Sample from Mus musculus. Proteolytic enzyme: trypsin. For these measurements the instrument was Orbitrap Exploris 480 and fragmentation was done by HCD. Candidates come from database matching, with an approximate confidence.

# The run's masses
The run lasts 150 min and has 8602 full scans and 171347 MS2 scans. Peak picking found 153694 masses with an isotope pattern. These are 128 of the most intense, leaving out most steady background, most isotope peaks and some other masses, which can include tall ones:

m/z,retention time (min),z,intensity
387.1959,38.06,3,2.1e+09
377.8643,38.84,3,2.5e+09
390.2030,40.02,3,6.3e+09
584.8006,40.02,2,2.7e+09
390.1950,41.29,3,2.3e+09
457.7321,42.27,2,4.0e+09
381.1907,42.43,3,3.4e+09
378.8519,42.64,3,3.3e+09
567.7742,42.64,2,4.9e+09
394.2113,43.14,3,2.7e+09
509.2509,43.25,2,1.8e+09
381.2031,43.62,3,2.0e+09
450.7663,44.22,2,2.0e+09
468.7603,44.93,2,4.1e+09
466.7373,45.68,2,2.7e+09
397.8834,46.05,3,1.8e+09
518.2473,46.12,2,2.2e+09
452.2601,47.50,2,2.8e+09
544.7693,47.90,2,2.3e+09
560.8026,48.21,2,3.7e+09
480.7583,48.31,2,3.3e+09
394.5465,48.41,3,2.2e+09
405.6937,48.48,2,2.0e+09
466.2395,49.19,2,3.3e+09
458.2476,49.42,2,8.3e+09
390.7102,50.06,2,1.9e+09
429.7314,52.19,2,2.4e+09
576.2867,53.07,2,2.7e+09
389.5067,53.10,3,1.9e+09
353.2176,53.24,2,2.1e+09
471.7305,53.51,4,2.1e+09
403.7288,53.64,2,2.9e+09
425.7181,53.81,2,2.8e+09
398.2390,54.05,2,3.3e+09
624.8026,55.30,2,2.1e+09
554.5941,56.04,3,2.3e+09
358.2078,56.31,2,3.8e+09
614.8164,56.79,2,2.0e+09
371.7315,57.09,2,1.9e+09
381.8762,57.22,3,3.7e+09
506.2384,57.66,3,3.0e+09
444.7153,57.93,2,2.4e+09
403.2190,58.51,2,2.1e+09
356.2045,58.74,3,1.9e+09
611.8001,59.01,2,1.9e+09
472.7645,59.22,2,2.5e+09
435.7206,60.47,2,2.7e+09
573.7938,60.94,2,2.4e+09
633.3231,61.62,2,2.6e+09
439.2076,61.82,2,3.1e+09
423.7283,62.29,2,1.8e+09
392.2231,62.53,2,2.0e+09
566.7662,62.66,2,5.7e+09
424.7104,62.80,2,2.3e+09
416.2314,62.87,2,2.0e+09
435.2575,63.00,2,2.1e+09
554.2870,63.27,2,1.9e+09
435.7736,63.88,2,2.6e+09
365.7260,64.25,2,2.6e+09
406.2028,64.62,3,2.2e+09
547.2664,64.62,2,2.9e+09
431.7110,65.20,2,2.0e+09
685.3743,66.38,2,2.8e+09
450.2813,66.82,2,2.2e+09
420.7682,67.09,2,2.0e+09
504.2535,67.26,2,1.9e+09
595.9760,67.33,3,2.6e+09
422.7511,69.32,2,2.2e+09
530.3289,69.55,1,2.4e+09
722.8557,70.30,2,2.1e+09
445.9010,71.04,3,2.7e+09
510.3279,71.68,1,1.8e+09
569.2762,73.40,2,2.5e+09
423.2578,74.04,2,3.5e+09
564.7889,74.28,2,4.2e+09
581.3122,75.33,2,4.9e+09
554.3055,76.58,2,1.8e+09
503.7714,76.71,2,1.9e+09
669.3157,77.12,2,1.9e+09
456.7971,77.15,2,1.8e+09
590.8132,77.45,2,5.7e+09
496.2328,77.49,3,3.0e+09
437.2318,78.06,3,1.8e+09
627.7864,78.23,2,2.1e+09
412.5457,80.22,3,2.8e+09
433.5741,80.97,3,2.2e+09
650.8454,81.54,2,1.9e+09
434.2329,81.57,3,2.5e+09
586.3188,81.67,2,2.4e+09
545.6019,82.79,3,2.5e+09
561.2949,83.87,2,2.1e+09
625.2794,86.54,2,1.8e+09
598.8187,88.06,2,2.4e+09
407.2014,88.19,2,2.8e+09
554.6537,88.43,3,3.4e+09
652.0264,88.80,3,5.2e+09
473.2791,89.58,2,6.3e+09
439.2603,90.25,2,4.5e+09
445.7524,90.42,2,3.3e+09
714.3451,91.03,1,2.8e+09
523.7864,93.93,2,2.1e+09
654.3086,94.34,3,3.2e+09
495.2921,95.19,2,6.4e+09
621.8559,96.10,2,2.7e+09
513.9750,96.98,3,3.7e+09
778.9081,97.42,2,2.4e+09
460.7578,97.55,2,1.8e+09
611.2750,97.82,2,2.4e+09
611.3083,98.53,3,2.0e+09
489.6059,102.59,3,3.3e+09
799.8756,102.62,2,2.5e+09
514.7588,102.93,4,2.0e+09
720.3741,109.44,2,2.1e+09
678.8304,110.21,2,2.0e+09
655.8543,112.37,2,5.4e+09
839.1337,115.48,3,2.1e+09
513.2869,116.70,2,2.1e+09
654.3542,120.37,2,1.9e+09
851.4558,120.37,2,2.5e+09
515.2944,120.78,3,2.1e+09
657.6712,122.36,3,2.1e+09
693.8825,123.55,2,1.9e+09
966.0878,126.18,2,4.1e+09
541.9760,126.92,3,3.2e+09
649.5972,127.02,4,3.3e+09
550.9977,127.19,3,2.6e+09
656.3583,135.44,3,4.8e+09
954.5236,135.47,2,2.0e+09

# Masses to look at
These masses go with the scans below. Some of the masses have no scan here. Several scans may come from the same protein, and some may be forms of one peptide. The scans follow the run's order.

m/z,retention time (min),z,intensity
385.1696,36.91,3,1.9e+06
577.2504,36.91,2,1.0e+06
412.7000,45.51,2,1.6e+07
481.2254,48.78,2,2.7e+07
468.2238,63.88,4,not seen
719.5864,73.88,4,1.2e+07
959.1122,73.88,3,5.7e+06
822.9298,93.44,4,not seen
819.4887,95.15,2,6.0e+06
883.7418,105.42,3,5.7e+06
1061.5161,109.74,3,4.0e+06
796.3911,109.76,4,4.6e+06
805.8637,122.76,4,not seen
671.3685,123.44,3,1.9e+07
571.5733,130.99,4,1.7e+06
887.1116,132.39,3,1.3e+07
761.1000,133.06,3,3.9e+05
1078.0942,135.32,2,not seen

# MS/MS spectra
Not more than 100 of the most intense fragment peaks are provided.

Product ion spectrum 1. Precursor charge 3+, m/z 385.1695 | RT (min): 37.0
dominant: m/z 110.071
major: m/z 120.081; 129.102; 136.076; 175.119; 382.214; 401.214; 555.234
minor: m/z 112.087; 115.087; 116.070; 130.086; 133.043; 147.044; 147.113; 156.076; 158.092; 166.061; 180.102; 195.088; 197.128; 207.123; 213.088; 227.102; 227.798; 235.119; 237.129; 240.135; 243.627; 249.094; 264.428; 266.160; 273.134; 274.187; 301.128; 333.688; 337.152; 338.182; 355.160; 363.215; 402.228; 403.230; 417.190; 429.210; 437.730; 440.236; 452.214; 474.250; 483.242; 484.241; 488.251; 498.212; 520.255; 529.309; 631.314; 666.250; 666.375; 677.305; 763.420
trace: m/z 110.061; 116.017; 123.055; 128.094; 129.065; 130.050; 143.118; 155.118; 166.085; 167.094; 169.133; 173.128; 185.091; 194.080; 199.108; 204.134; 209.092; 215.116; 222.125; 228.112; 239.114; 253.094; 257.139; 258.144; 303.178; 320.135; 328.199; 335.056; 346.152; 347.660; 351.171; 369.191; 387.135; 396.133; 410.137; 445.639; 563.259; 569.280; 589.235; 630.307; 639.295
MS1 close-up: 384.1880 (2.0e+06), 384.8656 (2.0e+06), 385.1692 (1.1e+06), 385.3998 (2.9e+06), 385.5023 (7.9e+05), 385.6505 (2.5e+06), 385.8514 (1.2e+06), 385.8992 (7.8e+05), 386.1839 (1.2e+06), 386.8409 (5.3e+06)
Suggested sequence: EKDPEGC[+57.0215]YR
How sure: firm, 98%
From: Cytochrome c oxidase assembly factor 7 (Coa7, Q921H9)
Matched peaks: 175.119 is y1; 338.182 is y2; 498.212 is y3; 555.234 is y4; 258.144 is b2; 158.092 is y1-NH3; 240.135 is b2-H2O; 355.160 is b3-H2O; 452.214 is b4-H2O; 227.102 is b4-NH3^2; 320.135 is b6-NH3^2; 112.087 is immonium R-NH3; 133.043 is immonium C(cam); 136.076 is immonium Y

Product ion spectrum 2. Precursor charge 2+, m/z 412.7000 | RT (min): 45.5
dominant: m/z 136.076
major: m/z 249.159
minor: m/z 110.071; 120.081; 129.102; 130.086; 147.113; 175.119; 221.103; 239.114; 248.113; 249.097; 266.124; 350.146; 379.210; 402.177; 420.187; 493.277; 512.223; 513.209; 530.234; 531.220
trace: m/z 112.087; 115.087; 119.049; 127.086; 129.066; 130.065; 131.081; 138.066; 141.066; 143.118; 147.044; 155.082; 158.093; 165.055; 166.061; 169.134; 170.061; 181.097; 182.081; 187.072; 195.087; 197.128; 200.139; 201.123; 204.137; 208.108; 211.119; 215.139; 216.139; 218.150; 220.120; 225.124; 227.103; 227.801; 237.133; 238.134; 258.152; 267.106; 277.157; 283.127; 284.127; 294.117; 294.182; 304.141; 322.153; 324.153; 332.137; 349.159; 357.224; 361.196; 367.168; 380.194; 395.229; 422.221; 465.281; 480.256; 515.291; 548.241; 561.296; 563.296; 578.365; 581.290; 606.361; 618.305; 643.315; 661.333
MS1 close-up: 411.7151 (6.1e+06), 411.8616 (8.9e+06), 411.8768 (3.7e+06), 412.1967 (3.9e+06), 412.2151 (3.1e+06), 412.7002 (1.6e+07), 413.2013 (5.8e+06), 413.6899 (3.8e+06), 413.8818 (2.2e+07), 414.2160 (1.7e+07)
Suggested sequence: none found

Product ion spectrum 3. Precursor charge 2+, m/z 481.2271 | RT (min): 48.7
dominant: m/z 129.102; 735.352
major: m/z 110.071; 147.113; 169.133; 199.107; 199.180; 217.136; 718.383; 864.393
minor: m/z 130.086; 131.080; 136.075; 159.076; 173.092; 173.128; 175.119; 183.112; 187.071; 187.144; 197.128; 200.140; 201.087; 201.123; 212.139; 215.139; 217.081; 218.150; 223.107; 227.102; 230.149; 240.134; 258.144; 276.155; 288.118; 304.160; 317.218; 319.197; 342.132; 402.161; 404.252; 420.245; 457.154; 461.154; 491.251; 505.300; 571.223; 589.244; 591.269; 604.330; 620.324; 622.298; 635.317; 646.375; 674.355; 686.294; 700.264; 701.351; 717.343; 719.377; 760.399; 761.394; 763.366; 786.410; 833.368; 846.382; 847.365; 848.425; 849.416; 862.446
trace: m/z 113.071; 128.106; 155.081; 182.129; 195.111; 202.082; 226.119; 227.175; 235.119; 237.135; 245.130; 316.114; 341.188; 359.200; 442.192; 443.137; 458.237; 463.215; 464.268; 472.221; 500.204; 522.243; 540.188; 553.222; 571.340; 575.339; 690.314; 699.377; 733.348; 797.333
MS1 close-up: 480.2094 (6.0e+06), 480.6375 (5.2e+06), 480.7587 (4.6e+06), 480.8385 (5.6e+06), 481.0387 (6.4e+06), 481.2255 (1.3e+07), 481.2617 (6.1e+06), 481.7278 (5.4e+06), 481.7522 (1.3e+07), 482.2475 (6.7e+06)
Suggested sequence: PEDDTKEK
How sure: firm, 99%
From: Splicing factor 3A subunit 1 (Sf3a1, Q8K4Z5)
Matched peaks: 147.113 is y1; 276.155 is y2; 404.252 is y3; 505.300 is y4; 620.324 is y5; 735.352 is y6; 864.393 is y7; 227.102 is b2; 342.132 is b3; 457.154 is b4; 686.294 is b6; 129.102 is y1-H2O; 130.086 is y1-NH3; 258.144 is y2-H2O; 717.343 is y6-H2O; 846.382 is y7-H2O; 847.365 is y7-NH3; 540.188 is b5-H2O; 797.333 is b7-H2O; 199.107 is a2; 472.221 is precursor-H2O^2; 461.154 is int EDDT

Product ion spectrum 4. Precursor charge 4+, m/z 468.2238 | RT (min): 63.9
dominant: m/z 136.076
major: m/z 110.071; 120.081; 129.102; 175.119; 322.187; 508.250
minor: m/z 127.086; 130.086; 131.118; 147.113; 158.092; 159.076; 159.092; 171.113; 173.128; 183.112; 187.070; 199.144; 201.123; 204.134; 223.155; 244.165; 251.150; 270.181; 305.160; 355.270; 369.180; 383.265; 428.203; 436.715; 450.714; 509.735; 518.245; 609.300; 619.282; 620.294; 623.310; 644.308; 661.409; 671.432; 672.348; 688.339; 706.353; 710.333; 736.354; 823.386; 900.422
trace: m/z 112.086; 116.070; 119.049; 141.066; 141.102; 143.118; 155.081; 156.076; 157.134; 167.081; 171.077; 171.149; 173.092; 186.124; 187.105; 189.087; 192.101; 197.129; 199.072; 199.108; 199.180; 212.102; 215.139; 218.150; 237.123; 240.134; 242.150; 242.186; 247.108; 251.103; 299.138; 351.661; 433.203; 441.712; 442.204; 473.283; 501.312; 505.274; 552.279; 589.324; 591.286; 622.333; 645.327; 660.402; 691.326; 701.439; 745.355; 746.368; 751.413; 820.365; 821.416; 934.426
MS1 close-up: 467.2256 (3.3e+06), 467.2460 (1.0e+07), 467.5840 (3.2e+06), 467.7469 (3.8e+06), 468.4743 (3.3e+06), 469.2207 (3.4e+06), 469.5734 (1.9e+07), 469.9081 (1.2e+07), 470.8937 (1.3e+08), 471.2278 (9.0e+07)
Suggested sequence: HIKENDYYTPTGEFR
How sure: firm, 99%
From: Dolichyl-diphosphooligosaccharide--protein glycosyltransferase subunit STT3A (Stt3a, P46978)
Matched peaks: 175.119 is y1; 322.187 is y2; 508.250 is y4; 609.300 is y5; 706.353 is y6; 251.150 is b2; 127.086 is b3^3; 622.333 is b5; 369.180 is b6^2; 900.422 is b7; 450.714 is b7^2; 710.333 is b12^2; 158.092 is y1-NH3; 305.160 is y2-NH3; 591.286 is y5-H2O; 688.339 is y6-H2O; 441.712 is b7-H2O^2; 442.204 is b7-NH3^2; 223.155 is a2; 141.066 is int TG-H2O; 159.076 is int TG; 171.113 is int TP-CO; 187.070 is int GE; 199.108 is int TP; 242.186 is int IK; 110.071 is immonium H; 112.086 is immonium R-NH3; 120.081 is immonium F; 136.076 is immonium Y

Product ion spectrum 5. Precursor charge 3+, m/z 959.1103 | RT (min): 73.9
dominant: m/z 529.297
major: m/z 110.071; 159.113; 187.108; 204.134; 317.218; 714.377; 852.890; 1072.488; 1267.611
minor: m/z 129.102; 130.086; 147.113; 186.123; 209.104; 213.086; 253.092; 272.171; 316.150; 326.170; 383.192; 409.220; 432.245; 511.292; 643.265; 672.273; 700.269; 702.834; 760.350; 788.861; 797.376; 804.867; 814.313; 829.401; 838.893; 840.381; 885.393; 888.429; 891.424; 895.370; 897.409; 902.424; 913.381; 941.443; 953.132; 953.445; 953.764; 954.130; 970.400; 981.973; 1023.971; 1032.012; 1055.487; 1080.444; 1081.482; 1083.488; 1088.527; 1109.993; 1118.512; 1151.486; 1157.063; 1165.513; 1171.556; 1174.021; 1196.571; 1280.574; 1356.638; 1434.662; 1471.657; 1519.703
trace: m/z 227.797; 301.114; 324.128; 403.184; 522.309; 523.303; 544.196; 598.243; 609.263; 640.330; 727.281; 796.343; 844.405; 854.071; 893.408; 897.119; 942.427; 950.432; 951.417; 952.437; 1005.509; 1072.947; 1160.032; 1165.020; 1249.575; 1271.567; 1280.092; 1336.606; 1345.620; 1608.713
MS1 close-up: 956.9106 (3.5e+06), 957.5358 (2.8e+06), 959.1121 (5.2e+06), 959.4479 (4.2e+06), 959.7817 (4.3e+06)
Suggested sequence: SVESC[+57.0215]HNVGLLAHDGQVNEDGQPDLGK
How sure: firm, 99%
From: Cytochrome c oxidase assembly factor 7 (Coa7, Q921H9)
Matched peaks: 147.113 is y1; 204.134 is y2; 317.218 is y3; 159.113 is y3^2; 432.245 is y4; 529.297 is y5; 714.377 is y7; 829.401 is y8; 1072.488 is y10; 1171.556 is y11; 1356.638 is y13; 1471.657 is y14; 1608.713 is y15; 804.867 is y15^2; 840.381 is y16^2; 981.973 is y19^2; 1088.527 is y21^2; 1157.063 is y22^2; 854.071 is y24^3; 187.108 is b2; 316.150 is b3; 403.184 is b4; 700.269 is b6; 814.313 is b7; 913.381 is b8; 970.400 is b9; 1083.488 is b10; 1196.571 is b11; 1267.611 is b12; 702.834 is b13^2; 1519.703 is b14; 760.350 is b14^2; 788.861 is b15^2; 852.890 is b16^2; 902.424 is b17^2; 1023.971 is b19^2; 1081.482 is b20^2; 1109.993 is b21^2; 1174.021 is b22^2; 1336.606 is b25^2; 129.102 is y1-H2O; 130.086 is y1-NH3; 186.123 is y2-H2O; 640.330 is y6-NH3; 895.370 is b8-H2O; 950.432 is b18-H2O^2; 1165.020 is b22-H2O^2; 1165.513 is b22-NH3^2; 672.273 is a6; 885.393 is a8; 1055.487 is a10; 953.445 is precursor-NH3^3; 209.104 is int AH; 213.086 is int PD; 253.092 is int HD; 301.114 is int DGQ; 324.128 is int AHD; 326.170 is int PDL; 383.192 is int PDLG; 110.071 is immonium H

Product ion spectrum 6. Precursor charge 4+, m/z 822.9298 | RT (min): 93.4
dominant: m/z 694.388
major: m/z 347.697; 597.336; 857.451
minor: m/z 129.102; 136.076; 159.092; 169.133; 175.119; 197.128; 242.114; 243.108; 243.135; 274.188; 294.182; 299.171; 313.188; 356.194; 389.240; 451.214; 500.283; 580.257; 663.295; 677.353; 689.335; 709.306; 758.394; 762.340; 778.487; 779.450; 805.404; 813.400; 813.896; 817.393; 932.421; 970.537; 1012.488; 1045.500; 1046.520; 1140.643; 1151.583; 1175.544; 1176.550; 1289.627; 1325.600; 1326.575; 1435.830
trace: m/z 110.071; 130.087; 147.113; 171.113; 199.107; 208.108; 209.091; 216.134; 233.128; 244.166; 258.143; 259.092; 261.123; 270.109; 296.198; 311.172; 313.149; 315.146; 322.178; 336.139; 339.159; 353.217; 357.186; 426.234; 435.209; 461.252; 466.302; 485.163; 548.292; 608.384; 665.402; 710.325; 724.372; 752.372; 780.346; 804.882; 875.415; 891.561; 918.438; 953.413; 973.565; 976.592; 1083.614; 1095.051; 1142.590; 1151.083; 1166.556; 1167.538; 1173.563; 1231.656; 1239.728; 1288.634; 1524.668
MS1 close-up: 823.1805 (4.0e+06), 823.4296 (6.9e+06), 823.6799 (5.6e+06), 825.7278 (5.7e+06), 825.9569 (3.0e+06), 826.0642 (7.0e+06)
Suggested sequence: QPIEEEASSKEDPTPSKPVVGIIYPPPEVR
How sure: good, 90%
From: Splicing factor 3A subunit 1 (Sf3a1, Q8K4Z5)
Matched peaks: 175.119 is y1; 274.188 is y2; 500.283 is y4; 597.336 is y5; 299.171 is y5^2; 694.388 is y6; 347.697 is y6^2; 857.451 is y7; 970.537 is y8; 1083.614 is y9; 1140.643 is y10; 1435.830 is y13; 973.565 is y18^2; 208.108 is b2-H2O; 209.091 is b2-NH3; 322.178 is b3-NH3; 451.214 is b4-NH3; 580.257 is b5-NH3; 709.306 is b6-NH3; 780.346 is b7-NH3; 953.413 is b9-H2O; 1326.575 is b12-NH3; 663.295 is b12-H2O^2; 1524.668 is b14-NH3; 762.340 is b14-H2O^2; 918.438 is b17-H2O^2; 1151.083 is b22-H2O^2; 1151.583 is b22-NH3^2; 169.133 is int PV-CO; 171.113 is int GI; 197.128 is int PV; 199.107 is int PT; 216.134 is int SK; 233.128 is int YP-CO; 243.135 is int IE; 258.143 is int KE; 259.092 is int EE; 261.123 is int YP; 296.198 is int PVV; 313.188 is int PSK; 353.217 is int PVVG; 466.302 is int PVVGI; 136.076 is immonium Y
Likely also present: ASEWQLDQPSWSGR (2+), giving 689.335 is y6; 817.393 is y7; 932.421 is y8; 1045.500 is y9; 1173.563 is y10

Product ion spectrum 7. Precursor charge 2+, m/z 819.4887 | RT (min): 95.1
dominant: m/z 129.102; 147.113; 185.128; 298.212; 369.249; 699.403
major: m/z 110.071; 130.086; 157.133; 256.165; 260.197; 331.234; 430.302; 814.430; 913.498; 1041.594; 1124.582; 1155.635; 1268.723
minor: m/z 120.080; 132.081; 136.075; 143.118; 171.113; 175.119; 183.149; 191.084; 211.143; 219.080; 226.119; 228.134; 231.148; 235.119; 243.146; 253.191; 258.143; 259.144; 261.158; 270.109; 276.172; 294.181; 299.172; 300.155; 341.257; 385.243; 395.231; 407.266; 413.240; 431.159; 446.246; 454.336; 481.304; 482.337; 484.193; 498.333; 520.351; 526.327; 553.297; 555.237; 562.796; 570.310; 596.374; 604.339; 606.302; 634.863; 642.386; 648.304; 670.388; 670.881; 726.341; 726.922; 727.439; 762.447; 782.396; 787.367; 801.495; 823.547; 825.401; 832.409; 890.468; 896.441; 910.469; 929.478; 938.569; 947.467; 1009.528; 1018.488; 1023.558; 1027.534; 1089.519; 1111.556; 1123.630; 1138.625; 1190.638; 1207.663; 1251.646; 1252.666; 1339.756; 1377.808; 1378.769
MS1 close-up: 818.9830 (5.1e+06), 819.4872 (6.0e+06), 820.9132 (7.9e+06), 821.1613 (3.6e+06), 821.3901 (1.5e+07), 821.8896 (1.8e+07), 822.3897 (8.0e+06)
Suggested sequence: IALALNKVDGPDVALK isolated at M+1
How sure: firm, 99%
From: Protein transport protein Sec31A (Sec31a, Q3UPL0)
Matched peaks: 147.113 is y1; 260.197 is y2; 331.234 is y3; 430.302 is y4; 642.386 is y6; 699.403 is y7; 814.430 is y8; 913.498 is y9; 1041.594 is y10; 1155.635 is y11; 1268.723 is y12; 634.863 is y12^2; 1339.756 is y13; 670.388 is y13^2; 726.922 is y14^2; 762.447 is y15^2; 185.128 is b2; 298.212 is b3; 369.249 is b4; 482.337 is b5; 596.374 is b6; 823.547 is b8; 938.569 is b9; 1207.663 is b12; 604.339 is b12^2; 129.102 is y1-H2O; 130.086 is y1-NH3; 1190.638 is b12-NH3; 157.133 is a2; 454.336 is a5; 143.118 is int VA-CO; 171.113 is int VA; 228.134 is int LN; 243.146 is int NK; 256.165 is int ALA; 270.109 is int DGP; 299.172 is int ALN

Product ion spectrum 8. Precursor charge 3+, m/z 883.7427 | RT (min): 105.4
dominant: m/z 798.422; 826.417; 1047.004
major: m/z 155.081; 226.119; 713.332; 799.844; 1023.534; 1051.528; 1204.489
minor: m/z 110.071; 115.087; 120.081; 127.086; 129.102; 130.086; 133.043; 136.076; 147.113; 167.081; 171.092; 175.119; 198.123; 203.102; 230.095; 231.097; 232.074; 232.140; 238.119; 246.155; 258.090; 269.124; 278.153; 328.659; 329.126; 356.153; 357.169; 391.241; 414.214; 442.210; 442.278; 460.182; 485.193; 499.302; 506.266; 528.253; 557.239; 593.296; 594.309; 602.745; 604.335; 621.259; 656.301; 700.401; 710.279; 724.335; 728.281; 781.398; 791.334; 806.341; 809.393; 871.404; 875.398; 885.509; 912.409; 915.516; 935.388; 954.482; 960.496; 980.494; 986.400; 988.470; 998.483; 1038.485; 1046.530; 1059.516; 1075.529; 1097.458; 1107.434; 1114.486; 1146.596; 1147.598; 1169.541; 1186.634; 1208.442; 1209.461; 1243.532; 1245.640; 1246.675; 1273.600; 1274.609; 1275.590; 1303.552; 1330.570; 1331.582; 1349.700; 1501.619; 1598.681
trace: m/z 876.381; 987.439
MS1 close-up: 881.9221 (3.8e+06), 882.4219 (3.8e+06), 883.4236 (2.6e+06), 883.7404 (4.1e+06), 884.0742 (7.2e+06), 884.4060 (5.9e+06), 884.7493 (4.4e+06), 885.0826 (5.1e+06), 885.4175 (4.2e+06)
Suggested sequence: RQENQGLPGAPGNSEQDFMSDLMK
How sure: firm, 99%
From: Amyloid beta A4 precursor protein-binding family B member 1-interacting protein (Apbb1ip, Q8R5A3)
Matched peaks: 147.113 is y1; 278.153 is y2; 391.241 is y3; 506.266 is y4; 593.296 is y5; 724.335 is y6; 871.404 is y7; 1114.486 is y9; 1243.532 is y10; 1330.570 is y11; 1501.619 is y13; 1598.681 is y14; 799.844 is y14^2; 528.253 is b4; 328.659 is b5^2; 713.332 is b6; 357.169 is b6^2; 826.417 is b7; 980.494 is b9; 1051.528 is b10; 129.102 is y1-H2O; 130.086 is y1-NH3; 1097.458 is y9-NH3; 791.334 is y14-NH3^2; 809.393 is b7-NH3; 798.422 is a7; 1023.534 is a10; 226.119 is int PGA; 269.124 is int PGN; 120.081 is immonium F; 1331.582 is y11 M+1

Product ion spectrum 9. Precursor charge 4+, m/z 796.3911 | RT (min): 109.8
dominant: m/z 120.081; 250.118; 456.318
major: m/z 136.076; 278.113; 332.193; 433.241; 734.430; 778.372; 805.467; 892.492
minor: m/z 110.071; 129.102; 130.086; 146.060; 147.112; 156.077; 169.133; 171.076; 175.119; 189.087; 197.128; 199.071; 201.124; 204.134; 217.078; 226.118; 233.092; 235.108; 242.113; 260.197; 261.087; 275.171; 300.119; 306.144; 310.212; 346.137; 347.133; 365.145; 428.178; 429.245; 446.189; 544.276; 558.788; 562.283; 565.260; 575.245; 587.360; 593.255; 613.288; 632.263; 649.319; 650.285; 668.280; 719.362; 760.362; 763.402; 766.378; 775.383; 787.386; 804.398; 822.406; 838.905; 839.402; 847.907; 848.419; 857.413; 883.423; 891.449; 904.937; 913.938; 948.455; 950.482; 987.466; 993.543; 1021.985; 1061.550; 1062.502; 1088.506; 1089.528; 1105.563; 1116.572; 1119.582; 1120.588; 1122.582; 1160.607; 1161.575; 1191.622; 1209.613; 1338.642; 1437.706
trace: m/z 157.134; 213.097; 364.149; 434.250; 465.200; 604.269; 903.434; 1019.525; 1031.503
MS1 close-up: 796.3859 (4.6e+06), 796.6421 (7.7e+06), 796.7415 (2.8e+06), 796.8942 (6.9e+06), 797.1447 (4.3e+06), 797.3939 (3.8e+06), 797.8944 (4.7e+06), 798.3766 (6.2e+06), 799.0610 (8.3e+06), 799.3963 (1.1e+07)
Suggested sequence: NYSEGLSVHTHIVSTSNFSETSAFMPVLK
How sure: firm, 99%
From: Protein transport protein Sec31A (Sec31a, Q3UPL0)
Matched peaks: 147.112 is y1; 260.197 is y2; 456.318 is y4; 587.360 is y5; 734.430 is y6; 805.467 is y7; 892.492 is y8; 993.543 is y9; 1122.582 is y10; 1209.613 is y11; 278.113 is b2; 365.145 is b3; 987.466 is b9; 1088.506 is b10; 613.288 is b11^2; 1338.642 is b12; 1437.706 is b13; 719.362 is b13^2; 913.938 is b17^2; 129.102 is y1-H2O; 130.086 is y1-NH3; 1105.563 is y10-NH3; 1191.622 is y11-H2O; 1089.528 is y20-H2O^2; 261.087 is b2-NH3; 347.133 is b3-H2O; 604.269 is b11-H2O^2; 804.398 is b15-H2O^2; 847.907 is b16-H2O^2; 904.937 is b17-H2O^2; 1021.985 is b19-H2O^2; 250.118 is a2; 169.133 is int PV-CO; 171.076 is int ST-H2O; 189.087 is int ST; 197.128 is int PV; 201.124 is int LS; 235.108 is int FS; 306.144 is int SAF; 310.212 is int PVL; 346.137 is int FSE-H2O; 364.149 is int FSE; 465.200 is int FSET; 110.071 is immonium H; 120.081 is immonium F; 136.076 is immonium Y

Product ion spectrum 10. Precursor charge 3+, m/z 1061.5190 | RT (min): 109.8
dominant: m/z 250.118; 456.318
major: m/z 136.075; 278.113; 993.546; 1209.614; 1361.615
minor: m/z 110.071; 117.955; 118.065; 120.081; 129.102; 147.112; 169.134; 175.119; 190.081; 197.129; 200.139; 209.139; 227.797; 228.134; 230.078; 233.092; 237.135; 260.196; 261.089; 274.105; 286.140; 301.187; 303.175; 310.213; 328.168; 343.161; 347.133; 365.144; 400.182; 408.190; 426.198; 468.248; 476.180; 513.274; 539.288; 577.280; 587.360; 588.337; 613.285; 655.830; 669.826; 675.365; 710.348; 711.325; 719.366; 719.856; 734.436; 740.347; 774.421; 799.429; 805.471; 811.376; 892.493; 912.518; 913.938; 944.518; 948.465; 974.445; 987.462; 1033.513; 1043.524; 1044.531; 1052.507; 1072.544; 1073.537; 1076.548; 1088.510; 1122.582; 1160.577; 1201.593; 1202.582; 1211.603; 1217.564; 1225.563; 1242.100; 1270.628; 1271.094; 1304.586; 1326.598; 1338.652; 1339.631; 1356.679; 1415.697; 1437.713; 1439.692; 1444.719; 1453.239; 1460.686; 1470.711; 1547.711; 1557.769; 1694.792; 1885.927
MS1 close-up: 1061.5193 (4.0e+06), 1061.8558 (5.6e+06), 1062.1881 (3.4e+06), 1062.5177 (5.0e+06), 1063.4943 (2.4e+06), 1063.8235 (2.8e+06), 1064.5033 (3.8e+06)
Same neutral mass as scan 9, in a different charge state and at about the same time. Recurring here: scan 9's y4, y5, y6, y7, y8, y9, y10 and y11.
Suggested sequence: NYSEGLSVHTHIVSTSNFSETSAFMPVLK
How sure: firm, 99%
From: Protein transport protein Sec31A (Sec31a, Q3UPL0)
Matched peaks: 147.112 is y1; 260.196 is y2; 456.318 is y4; 587.360 is y5; 734.436 is y6; 805.471 is y7; 892.493 is y8; 993.546 is y9; 1122.582 is y10; 1209.614 is y11; 1356.679 is y12; 1470.711 is y13; 1557.769 is y14; 1453.239 is y27^2; 278.113 is b2; 365.144 is b3; 987.462 is b9; 1088.510 is b10; 1225.563 is b11; 613.285 is b11^2; 1338.652 is b12; 669.826 is b12^2; 1437.713 is b13; 719.366 is b13^2; 913.938 is b17^2; 129.102 is y1-H2O; 1444.719 is y27-NH3^2; 261.089 is b2-NH3; 347.133 is b3-H2O; 476.180 is b4-H2O; 710.348 is b13-H2O^2; 1694.792 is b16-H2O; 250.118 is a2; 169.134 is int PV-CO; 197.129 is int PV; 209.139 is int VH-CO; 237.135 is int VH; 274.105 is int SEG; 310.213 is int PVL; 328.168 is int MPV; 110.071 is immonium H; 120.081 is immonium F; 136.075 is immonium Y

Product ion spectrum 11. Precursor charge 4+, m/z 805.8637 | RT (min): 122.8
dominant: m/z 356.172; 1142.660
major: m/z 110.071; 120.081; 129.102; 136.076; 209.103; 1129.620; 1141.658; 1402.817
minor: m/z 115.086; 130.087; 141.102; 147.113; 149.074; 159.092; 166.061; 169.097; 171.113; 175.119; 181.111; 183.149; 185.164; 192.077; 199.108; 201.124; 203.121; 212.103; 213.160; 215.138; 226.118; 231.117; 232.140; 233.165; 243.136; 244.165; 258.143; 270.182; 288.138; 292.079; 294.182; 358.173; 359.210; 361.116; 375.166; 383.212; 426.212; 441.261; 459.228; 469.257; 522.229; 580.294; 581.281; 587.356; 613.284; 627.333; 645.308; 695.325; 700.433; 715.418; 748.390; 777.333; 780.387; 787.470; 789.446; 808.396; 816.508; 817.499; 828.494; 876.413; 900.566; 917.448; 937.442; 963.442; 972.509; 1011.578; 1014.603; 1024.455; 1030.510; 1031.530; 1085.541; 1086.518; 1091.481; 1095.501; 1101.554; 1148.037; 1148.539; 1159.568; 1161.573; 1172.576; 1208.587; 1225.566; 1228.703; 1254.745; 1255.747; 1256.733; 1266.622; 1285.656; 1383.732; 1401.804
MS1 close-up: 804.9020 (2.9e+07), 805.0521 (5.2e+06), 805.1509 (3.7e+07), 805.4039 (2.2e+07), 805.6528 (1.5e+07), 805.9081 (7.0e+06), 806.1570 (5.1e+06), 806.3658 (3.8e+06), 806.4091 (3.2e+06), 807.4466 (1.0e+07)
Suggested sequence: MC[+57.0215]PNYFIPQC[+57.0215]NMLEHLSEETVMLHAR
How sure: good, 90%
From: Nucleotidyltransferase MB21D2 (Mb21d2, Q8C525)
Matched peaks: 175.119 is y1; 383.212 is y3; 627.333 is y5; 1085.541 is y9; 1172.576 is y10; 1285.656 is y11; 1148.037 is y19^2; 292.079 is b2; 110.071 is immonium H; 120.081 is immonium F; 136.076 is immonium Y; 1148.539 is y19^2 M+1
Likely also present: APGPVHTQEIEENLLSLEVAIR (3+), giving 169.097 is b2; 226.118 is b3; 700.433 is y6; 787.470 is y7; 917.448 is b9; 1159.568 is b11

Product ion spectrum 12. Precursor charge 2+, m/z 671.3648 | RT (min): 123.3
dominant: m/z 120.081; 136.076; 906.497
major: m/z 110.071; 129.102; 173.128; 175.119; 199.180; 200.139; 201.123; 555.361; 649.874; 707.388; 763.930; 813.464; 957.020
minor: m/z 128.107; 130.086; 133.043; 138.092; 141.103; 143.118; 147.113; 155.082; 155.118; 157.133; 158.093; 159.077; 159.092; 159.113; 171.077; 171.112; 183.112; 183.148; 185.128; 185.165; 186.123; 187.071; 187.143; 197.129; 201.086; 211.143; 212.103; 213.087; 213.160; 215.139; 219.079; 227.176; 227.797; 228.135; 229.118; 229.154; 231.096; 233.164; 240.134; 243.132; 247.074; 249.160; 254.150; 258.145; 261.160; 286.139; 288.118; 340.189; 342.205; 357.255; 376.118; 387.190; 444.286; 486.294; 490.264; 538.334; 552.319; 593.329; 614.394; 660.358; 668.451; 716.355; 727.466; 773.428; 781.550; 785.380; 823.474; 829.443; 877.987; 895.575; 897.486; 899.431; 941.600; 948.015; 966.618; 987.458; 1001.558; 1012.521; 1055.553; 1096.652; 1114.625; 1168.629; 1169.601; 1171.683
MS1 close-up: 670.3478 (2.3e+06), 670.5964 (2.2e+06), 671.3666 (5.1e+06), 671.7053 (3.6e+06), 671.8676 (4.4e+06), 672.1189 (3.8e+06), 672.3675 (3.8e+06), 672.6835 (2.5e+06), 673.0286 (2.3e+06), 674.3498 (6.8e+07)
Suggested sequence: DMEANLLPGLLR
How sure: good, 90%
From: Origin recognition complex subunit 5 (Orc5, Q9WUV0)
Matched peaks: 175.119 is y1; 555.361 is y5; 668.451 is y6; 895.575 is y8; 966.618 is y9; 247.074 is b2; 376.118 is b3; 158.093 is y1-NH3; 538.334 is y5-NH3; 219.079 is a2

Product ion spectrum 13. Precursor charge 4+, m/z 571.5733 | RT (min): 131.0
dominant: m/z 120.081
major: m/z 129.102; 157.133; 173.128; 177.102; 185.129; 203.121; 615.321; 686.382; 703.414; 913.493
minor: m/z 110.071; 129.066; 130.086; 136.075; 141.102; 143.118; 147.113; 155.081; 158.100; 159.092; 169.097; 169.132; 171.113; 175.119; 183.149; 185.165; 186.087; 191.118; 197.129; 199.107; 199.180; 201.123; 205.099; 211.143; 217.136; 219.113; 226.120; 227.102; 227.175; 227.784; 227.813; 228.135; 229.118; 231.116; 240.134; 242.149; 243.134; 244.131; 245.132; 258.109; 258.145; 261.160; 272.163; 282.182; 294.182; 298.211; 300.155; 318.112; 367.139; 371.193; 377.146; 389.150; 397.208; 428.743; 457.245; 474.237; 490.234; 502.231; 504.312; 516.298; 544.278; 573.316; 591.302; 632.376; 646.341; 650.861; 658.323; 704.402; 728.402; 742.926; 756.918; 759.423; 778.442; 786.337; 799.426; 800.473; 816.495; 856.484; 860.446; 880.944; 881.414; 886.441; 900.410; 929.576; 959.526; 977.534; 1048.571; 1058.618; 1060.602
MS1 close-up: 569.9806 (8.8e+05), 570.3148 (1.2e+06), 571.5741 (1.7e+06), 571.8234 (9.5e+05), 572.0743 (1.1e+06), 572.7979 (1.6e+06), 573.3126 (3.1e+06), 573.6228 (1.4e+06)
Suggested sequence: MADAIILAIAGGQELLAQTQKK
How sure: firm, 99%
From: Protein transport protein Sec31A (Sec31a, Q3UPL0)
Matched peaks: 147.113 is y1; 504.312 is y4; 632.376 is y5; 703.414 is y6; 816.495 is y7; 929.576 is y8; 1058.618 is y9; 650.861 is y12^2; 686.382 is y13^2; 742.926 is y14^2; 778.442 is y15^2; 318.112 is b3; 389.150 is b4; 502.231 is b5; 615.321 is b6; 728.402 is b7; 799.426 is b8; 129.102 is y1-H2O; 130.086 is y1-NH3; 474.237 is a5; 186.087 is int AGG; 242.149 is int IAG; 258.109 is int ADA; 298.211 is int AII; 300.155 is int DAI; 371.193 is int QEL

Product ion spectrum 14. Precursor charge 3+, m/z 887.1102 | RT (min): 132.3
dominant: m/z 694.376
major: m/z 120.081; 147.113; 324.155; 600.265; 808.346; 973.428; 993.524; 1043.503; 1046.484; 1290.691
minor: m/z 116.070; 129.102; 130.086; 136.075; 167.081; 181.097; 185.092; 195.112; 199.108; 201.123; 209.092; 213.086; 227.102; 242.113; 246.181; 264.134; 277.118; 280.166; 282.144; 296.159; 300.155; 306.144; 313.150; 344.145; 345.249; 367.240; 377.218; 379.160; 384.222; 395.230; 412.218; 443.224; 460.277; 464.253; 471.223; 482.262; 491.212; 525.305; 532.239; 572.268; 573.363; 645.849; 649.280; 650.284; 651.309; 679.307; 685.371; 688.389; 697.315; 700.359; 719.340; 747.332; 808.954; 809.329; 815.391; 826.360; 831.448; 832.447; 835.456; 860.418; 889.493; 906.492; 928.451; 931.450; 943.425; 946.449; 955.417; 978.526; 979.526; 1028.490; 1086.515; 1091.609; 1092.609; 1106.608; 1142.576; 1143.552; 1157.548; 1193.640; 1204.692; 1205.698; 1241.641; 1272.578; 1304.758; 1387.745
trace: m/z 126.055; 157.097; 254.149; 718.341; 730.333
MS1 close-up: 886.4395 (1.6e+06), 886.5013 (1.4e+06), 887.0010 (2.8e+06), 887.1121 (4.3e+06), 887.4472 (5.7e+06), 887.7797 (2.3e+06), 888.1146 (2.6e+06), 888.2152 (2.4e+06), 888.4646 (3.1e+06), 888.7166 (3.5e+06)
Suggested sequence: EPPPEFEFIADPPSISAFDLDVVK
How sure: firm, 99%
From: Splicing factor 3A subunit 1 (Sf3a1, Q8K4Z5)
Matched peaks: 147.113 is y1; 246.181 is y2; 345.249 is y3; 460.277 is y4; 573.363 is y5; 688.389 is y6; 835.456 is y7; 906.492 is y8; 993.524 is y9; 1106.608 is y10; 1193.640 is y11; 1290.691 is y12; 645.849 is y12^2; 1387.745 is y13; 694.376 is y13^2; 227.102 is b2; 324.155 is b3; 697.315 is b6; 826.360 is b7; 973.428 is b8; 1086.515 is b9; 1157.548 is b10; 1272.578 is b11; 129.102 is y1-H2O; 130.086 is y1-NH3; 685.371 is y13-H2O^2; 209.092 is b2-H2O; 306.144 is b3-H2O; 532.239 is b5-H2O; 679.307 is b6-H2O; 808.346 is b7-H2O; 955.417 is b8-H2O; 199.108 is a2; 296.159 is a3; 167.081 is int PS-H2O; 185.092 is int PS; 195.112 is int PP; 201.123 is int SI; 213.086 is int DP; 264.134 is int PPS-H2O; 277.118 is int EF; 282.144 is int PPS; 300.155 is int IAD; 344.145 is int DLD; 395.230 is int PPSI; 471.223 is int PPEF; 482.262 is int PPSIS; 491.212 is int FDLD; 600.265 is int PPEFE; 650.284 is int PEFEF; 747.332 is int PPEFEF; 120.081 is immonium F
Likely also present: GVPGSAVLLFEVELVSR (2+), giving 157.097 is b2; 254.149 is b3; 978.526 is y8; 1091.609 is y9; 1204.692 is y10

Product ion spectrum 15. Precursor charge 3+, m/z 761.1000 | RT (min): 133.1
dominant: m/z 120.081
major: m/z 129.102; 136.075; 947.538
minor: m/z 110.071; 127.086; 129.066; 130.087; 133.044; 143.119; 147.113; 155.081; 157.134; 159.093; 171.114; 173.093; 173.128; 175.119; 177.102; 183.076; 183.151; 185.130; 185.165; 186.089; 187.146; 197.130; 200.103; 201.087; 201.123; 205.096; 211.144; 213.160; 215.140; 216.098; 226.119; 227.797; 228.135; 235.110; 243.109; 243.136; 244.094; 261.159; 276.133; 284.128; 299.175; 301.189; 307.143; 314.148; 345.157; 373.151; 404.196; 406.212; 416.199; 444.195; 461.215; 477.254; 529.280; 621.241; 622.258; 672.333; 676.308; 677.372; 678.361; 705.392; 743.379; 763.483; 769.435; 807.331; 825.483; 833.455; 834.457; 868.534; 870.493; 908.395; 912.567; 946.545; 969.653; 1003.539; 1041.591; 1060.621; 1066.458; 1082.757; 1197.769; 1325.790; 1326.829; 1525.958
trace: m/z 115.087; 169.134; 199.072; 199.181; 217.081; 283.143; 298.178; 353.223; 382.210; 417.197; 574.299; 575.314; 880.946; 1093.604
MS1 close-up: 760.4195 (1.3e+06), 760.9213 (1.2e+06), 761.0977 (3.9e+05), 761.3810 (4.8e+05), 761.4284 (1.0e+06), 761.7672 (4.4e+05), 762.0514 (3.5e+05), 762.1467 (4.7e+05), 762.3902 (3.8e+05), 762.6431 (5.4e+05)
Suggested sequence: AQDGSSPLSLQDLIEKVVILR
How sure: good, 90%
From: Protein transport protein Sec31A (Sec31a, Q3UPL0)
Matched peaks: 175.119 is y1; 969.653 is y8; 1197.769 is y10; 1325.790 is y11; 1525.958 is y13; 763.483 is y13^2; 868.534 is y15^2; 1041.591 is y19^2; 200.103 is b2; 183.076 is b2-NH3
Likely also present: FGANAILGVSLAVC[+57.0215]K (2+), giving 147.113 is y1; 205.096 is b2; 276.133 is b3; 307.143 is y2; 406.212 is y3; 461.215 is b5; 574.299 is b6; 833.455 is y8; 946.545 is y9

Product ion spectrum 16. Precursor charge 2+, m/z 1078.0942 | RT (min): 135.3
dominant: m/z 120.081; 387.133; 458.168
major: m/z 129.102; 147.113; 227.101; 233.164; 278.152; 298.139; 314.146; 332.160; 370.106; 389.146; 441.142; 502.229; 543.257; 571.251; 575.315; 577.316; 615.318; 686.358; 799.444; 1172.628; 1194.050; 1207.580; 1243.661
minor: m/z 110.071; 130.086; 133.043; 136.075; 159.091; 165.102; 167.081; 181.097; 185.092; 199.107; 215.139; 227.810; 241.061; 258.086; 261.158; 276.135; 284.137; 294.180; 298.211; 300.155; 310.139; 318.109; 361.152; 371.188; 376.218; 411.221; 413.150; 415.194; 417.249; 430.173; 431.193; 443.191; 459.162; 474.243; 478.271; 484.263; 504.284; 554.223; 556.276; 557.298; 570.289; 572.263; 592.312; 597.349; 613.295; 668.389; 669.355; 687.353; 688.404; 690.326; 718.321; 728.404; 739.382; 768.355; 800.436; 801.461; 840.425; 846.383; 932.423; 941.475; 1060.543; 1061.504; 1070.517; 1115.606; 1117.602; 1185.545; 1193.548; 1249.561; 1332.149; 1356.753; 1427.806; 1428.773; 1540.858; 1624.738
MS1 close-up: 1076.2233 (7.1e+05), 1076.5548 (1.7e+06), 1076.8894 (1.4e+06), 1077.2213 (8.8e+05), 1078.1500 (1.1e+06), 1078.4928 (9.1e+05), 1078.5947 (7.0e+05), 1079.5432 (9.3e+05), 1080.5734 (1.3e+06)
Compared with scan 13, this peptide measures about 128.09 Da lighter. Recurring here: scan 13's b3, b4, b5, b6, b7, b8 and y1. Moved by the same mass: that scan's y4 to 376.218 (y3 here), y5 to 504.284 (y4 here), y6 to 575.315 (y5 here), y7 to 688.404 (y6 here).
Suggested sequence: MADAIILAIAGGQELLAQTQK
How sure: firm, 99%
From: Protein transport protein Sec31A (Sec31a, Q3UPL0)
Matched peaks: 147.113 is y1; 376.218 is y3; 504.284 is y4; 575.315 is y5; 688.404 is y6; 1115.606 is y10; 1172.628 is y11; 1243.661 is y12; 1356.753 is y13; 1427.806 is y14; 1540.858 is y15; 318.109 is b3; 389.146 is b4; 502.229 is b5; 615.318 is b6; 728.404 is b7; 799.444 is b8; 129.102 is y1-H2O; 130.086 is y1-NH3; 557.298 is y5-H2O; 361.152 is a4; 298.211 is int AII; 300.155 is int DAI; 314.146 is int AGGQ

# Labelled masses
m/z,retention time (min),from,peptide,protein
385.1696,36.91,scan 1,EKDPEGC[+57.0215]YR,Coa7
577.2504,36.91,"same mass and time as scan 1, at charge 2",EKDPEGC[+57.0215]YR,Coa7
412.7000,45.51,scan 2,not assigned,-
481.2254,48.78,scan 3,PEDDTKEK,Sf3a1
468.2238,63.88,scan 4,HIKENDYYTPTGEFR,Stt3a
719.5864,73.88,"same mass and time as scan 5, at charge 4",SVESC[+57.0215]HNVGLLAHDGQVNEDGQPDLGK,Coa7
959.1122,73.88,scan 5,SVESC[+57.0215]HNVGLLAHDGQVNEDGQPDLGK,Coa7
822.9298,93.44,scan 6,QPIEEEASSKEDPTPSKPVVGIIYPPPEVR,Sf3a1
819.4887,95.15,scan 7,IALALNKVDGPDVALK isolated at M+1,Sec31a
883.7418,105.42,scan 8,RQENQGLPGAPGNSEQDFMSDLMK,Apbb1ip
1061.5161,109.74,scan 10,NYSEGLSVHTHIVSTSNFSETSAFMPVLK,Sec31a
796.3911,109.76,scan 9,NYSEGLSVHTHIVSTSNFSETSAFMPVLK,Sec31a
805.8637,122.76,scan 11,MC[+57.0215]PNYFIPQC[+57.0215]NMLEHLSEETVMLHAR,Mb21d2
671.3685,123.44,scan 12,DMEANLLPGLLR,Orc5
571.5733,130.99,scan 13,MADAIILAIAGGQELLAQTQKK,Sec31a
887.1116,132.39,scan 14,EPPPEFEFIADPPSISAFDLDVVK,Sf3a1
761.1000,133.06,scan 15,AQDGSSPLSLQDLIEKVVILR,Sec31a
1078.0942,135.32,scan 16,MADAIILAIAGGQELLAQTQK,Sec31a

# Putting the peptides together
- Scans 1 and 5: 2 peptides of Cytochrome c oxidase assembly factor 7 (Coa7, Q921H9). These scans cover residues 31-39 and 107-133 of its 231 residues.
- Scans 3, 6 and 14: 3 peptides of Splicing factor 3A subunit 1 (Sf3a1, Q8K4Z5). These scans cover residues 21-50, 145-168 and 535-542 of its 791 residues.
- Scans 7, 9, 10, 13, 15 and 16: 5 peptides of Protein transport protein Sec31A (Sec31a, Q3UPL0). These scans cover residues 503-518, 594-615, 707-727 and 1191-1219 of its 1230 residues.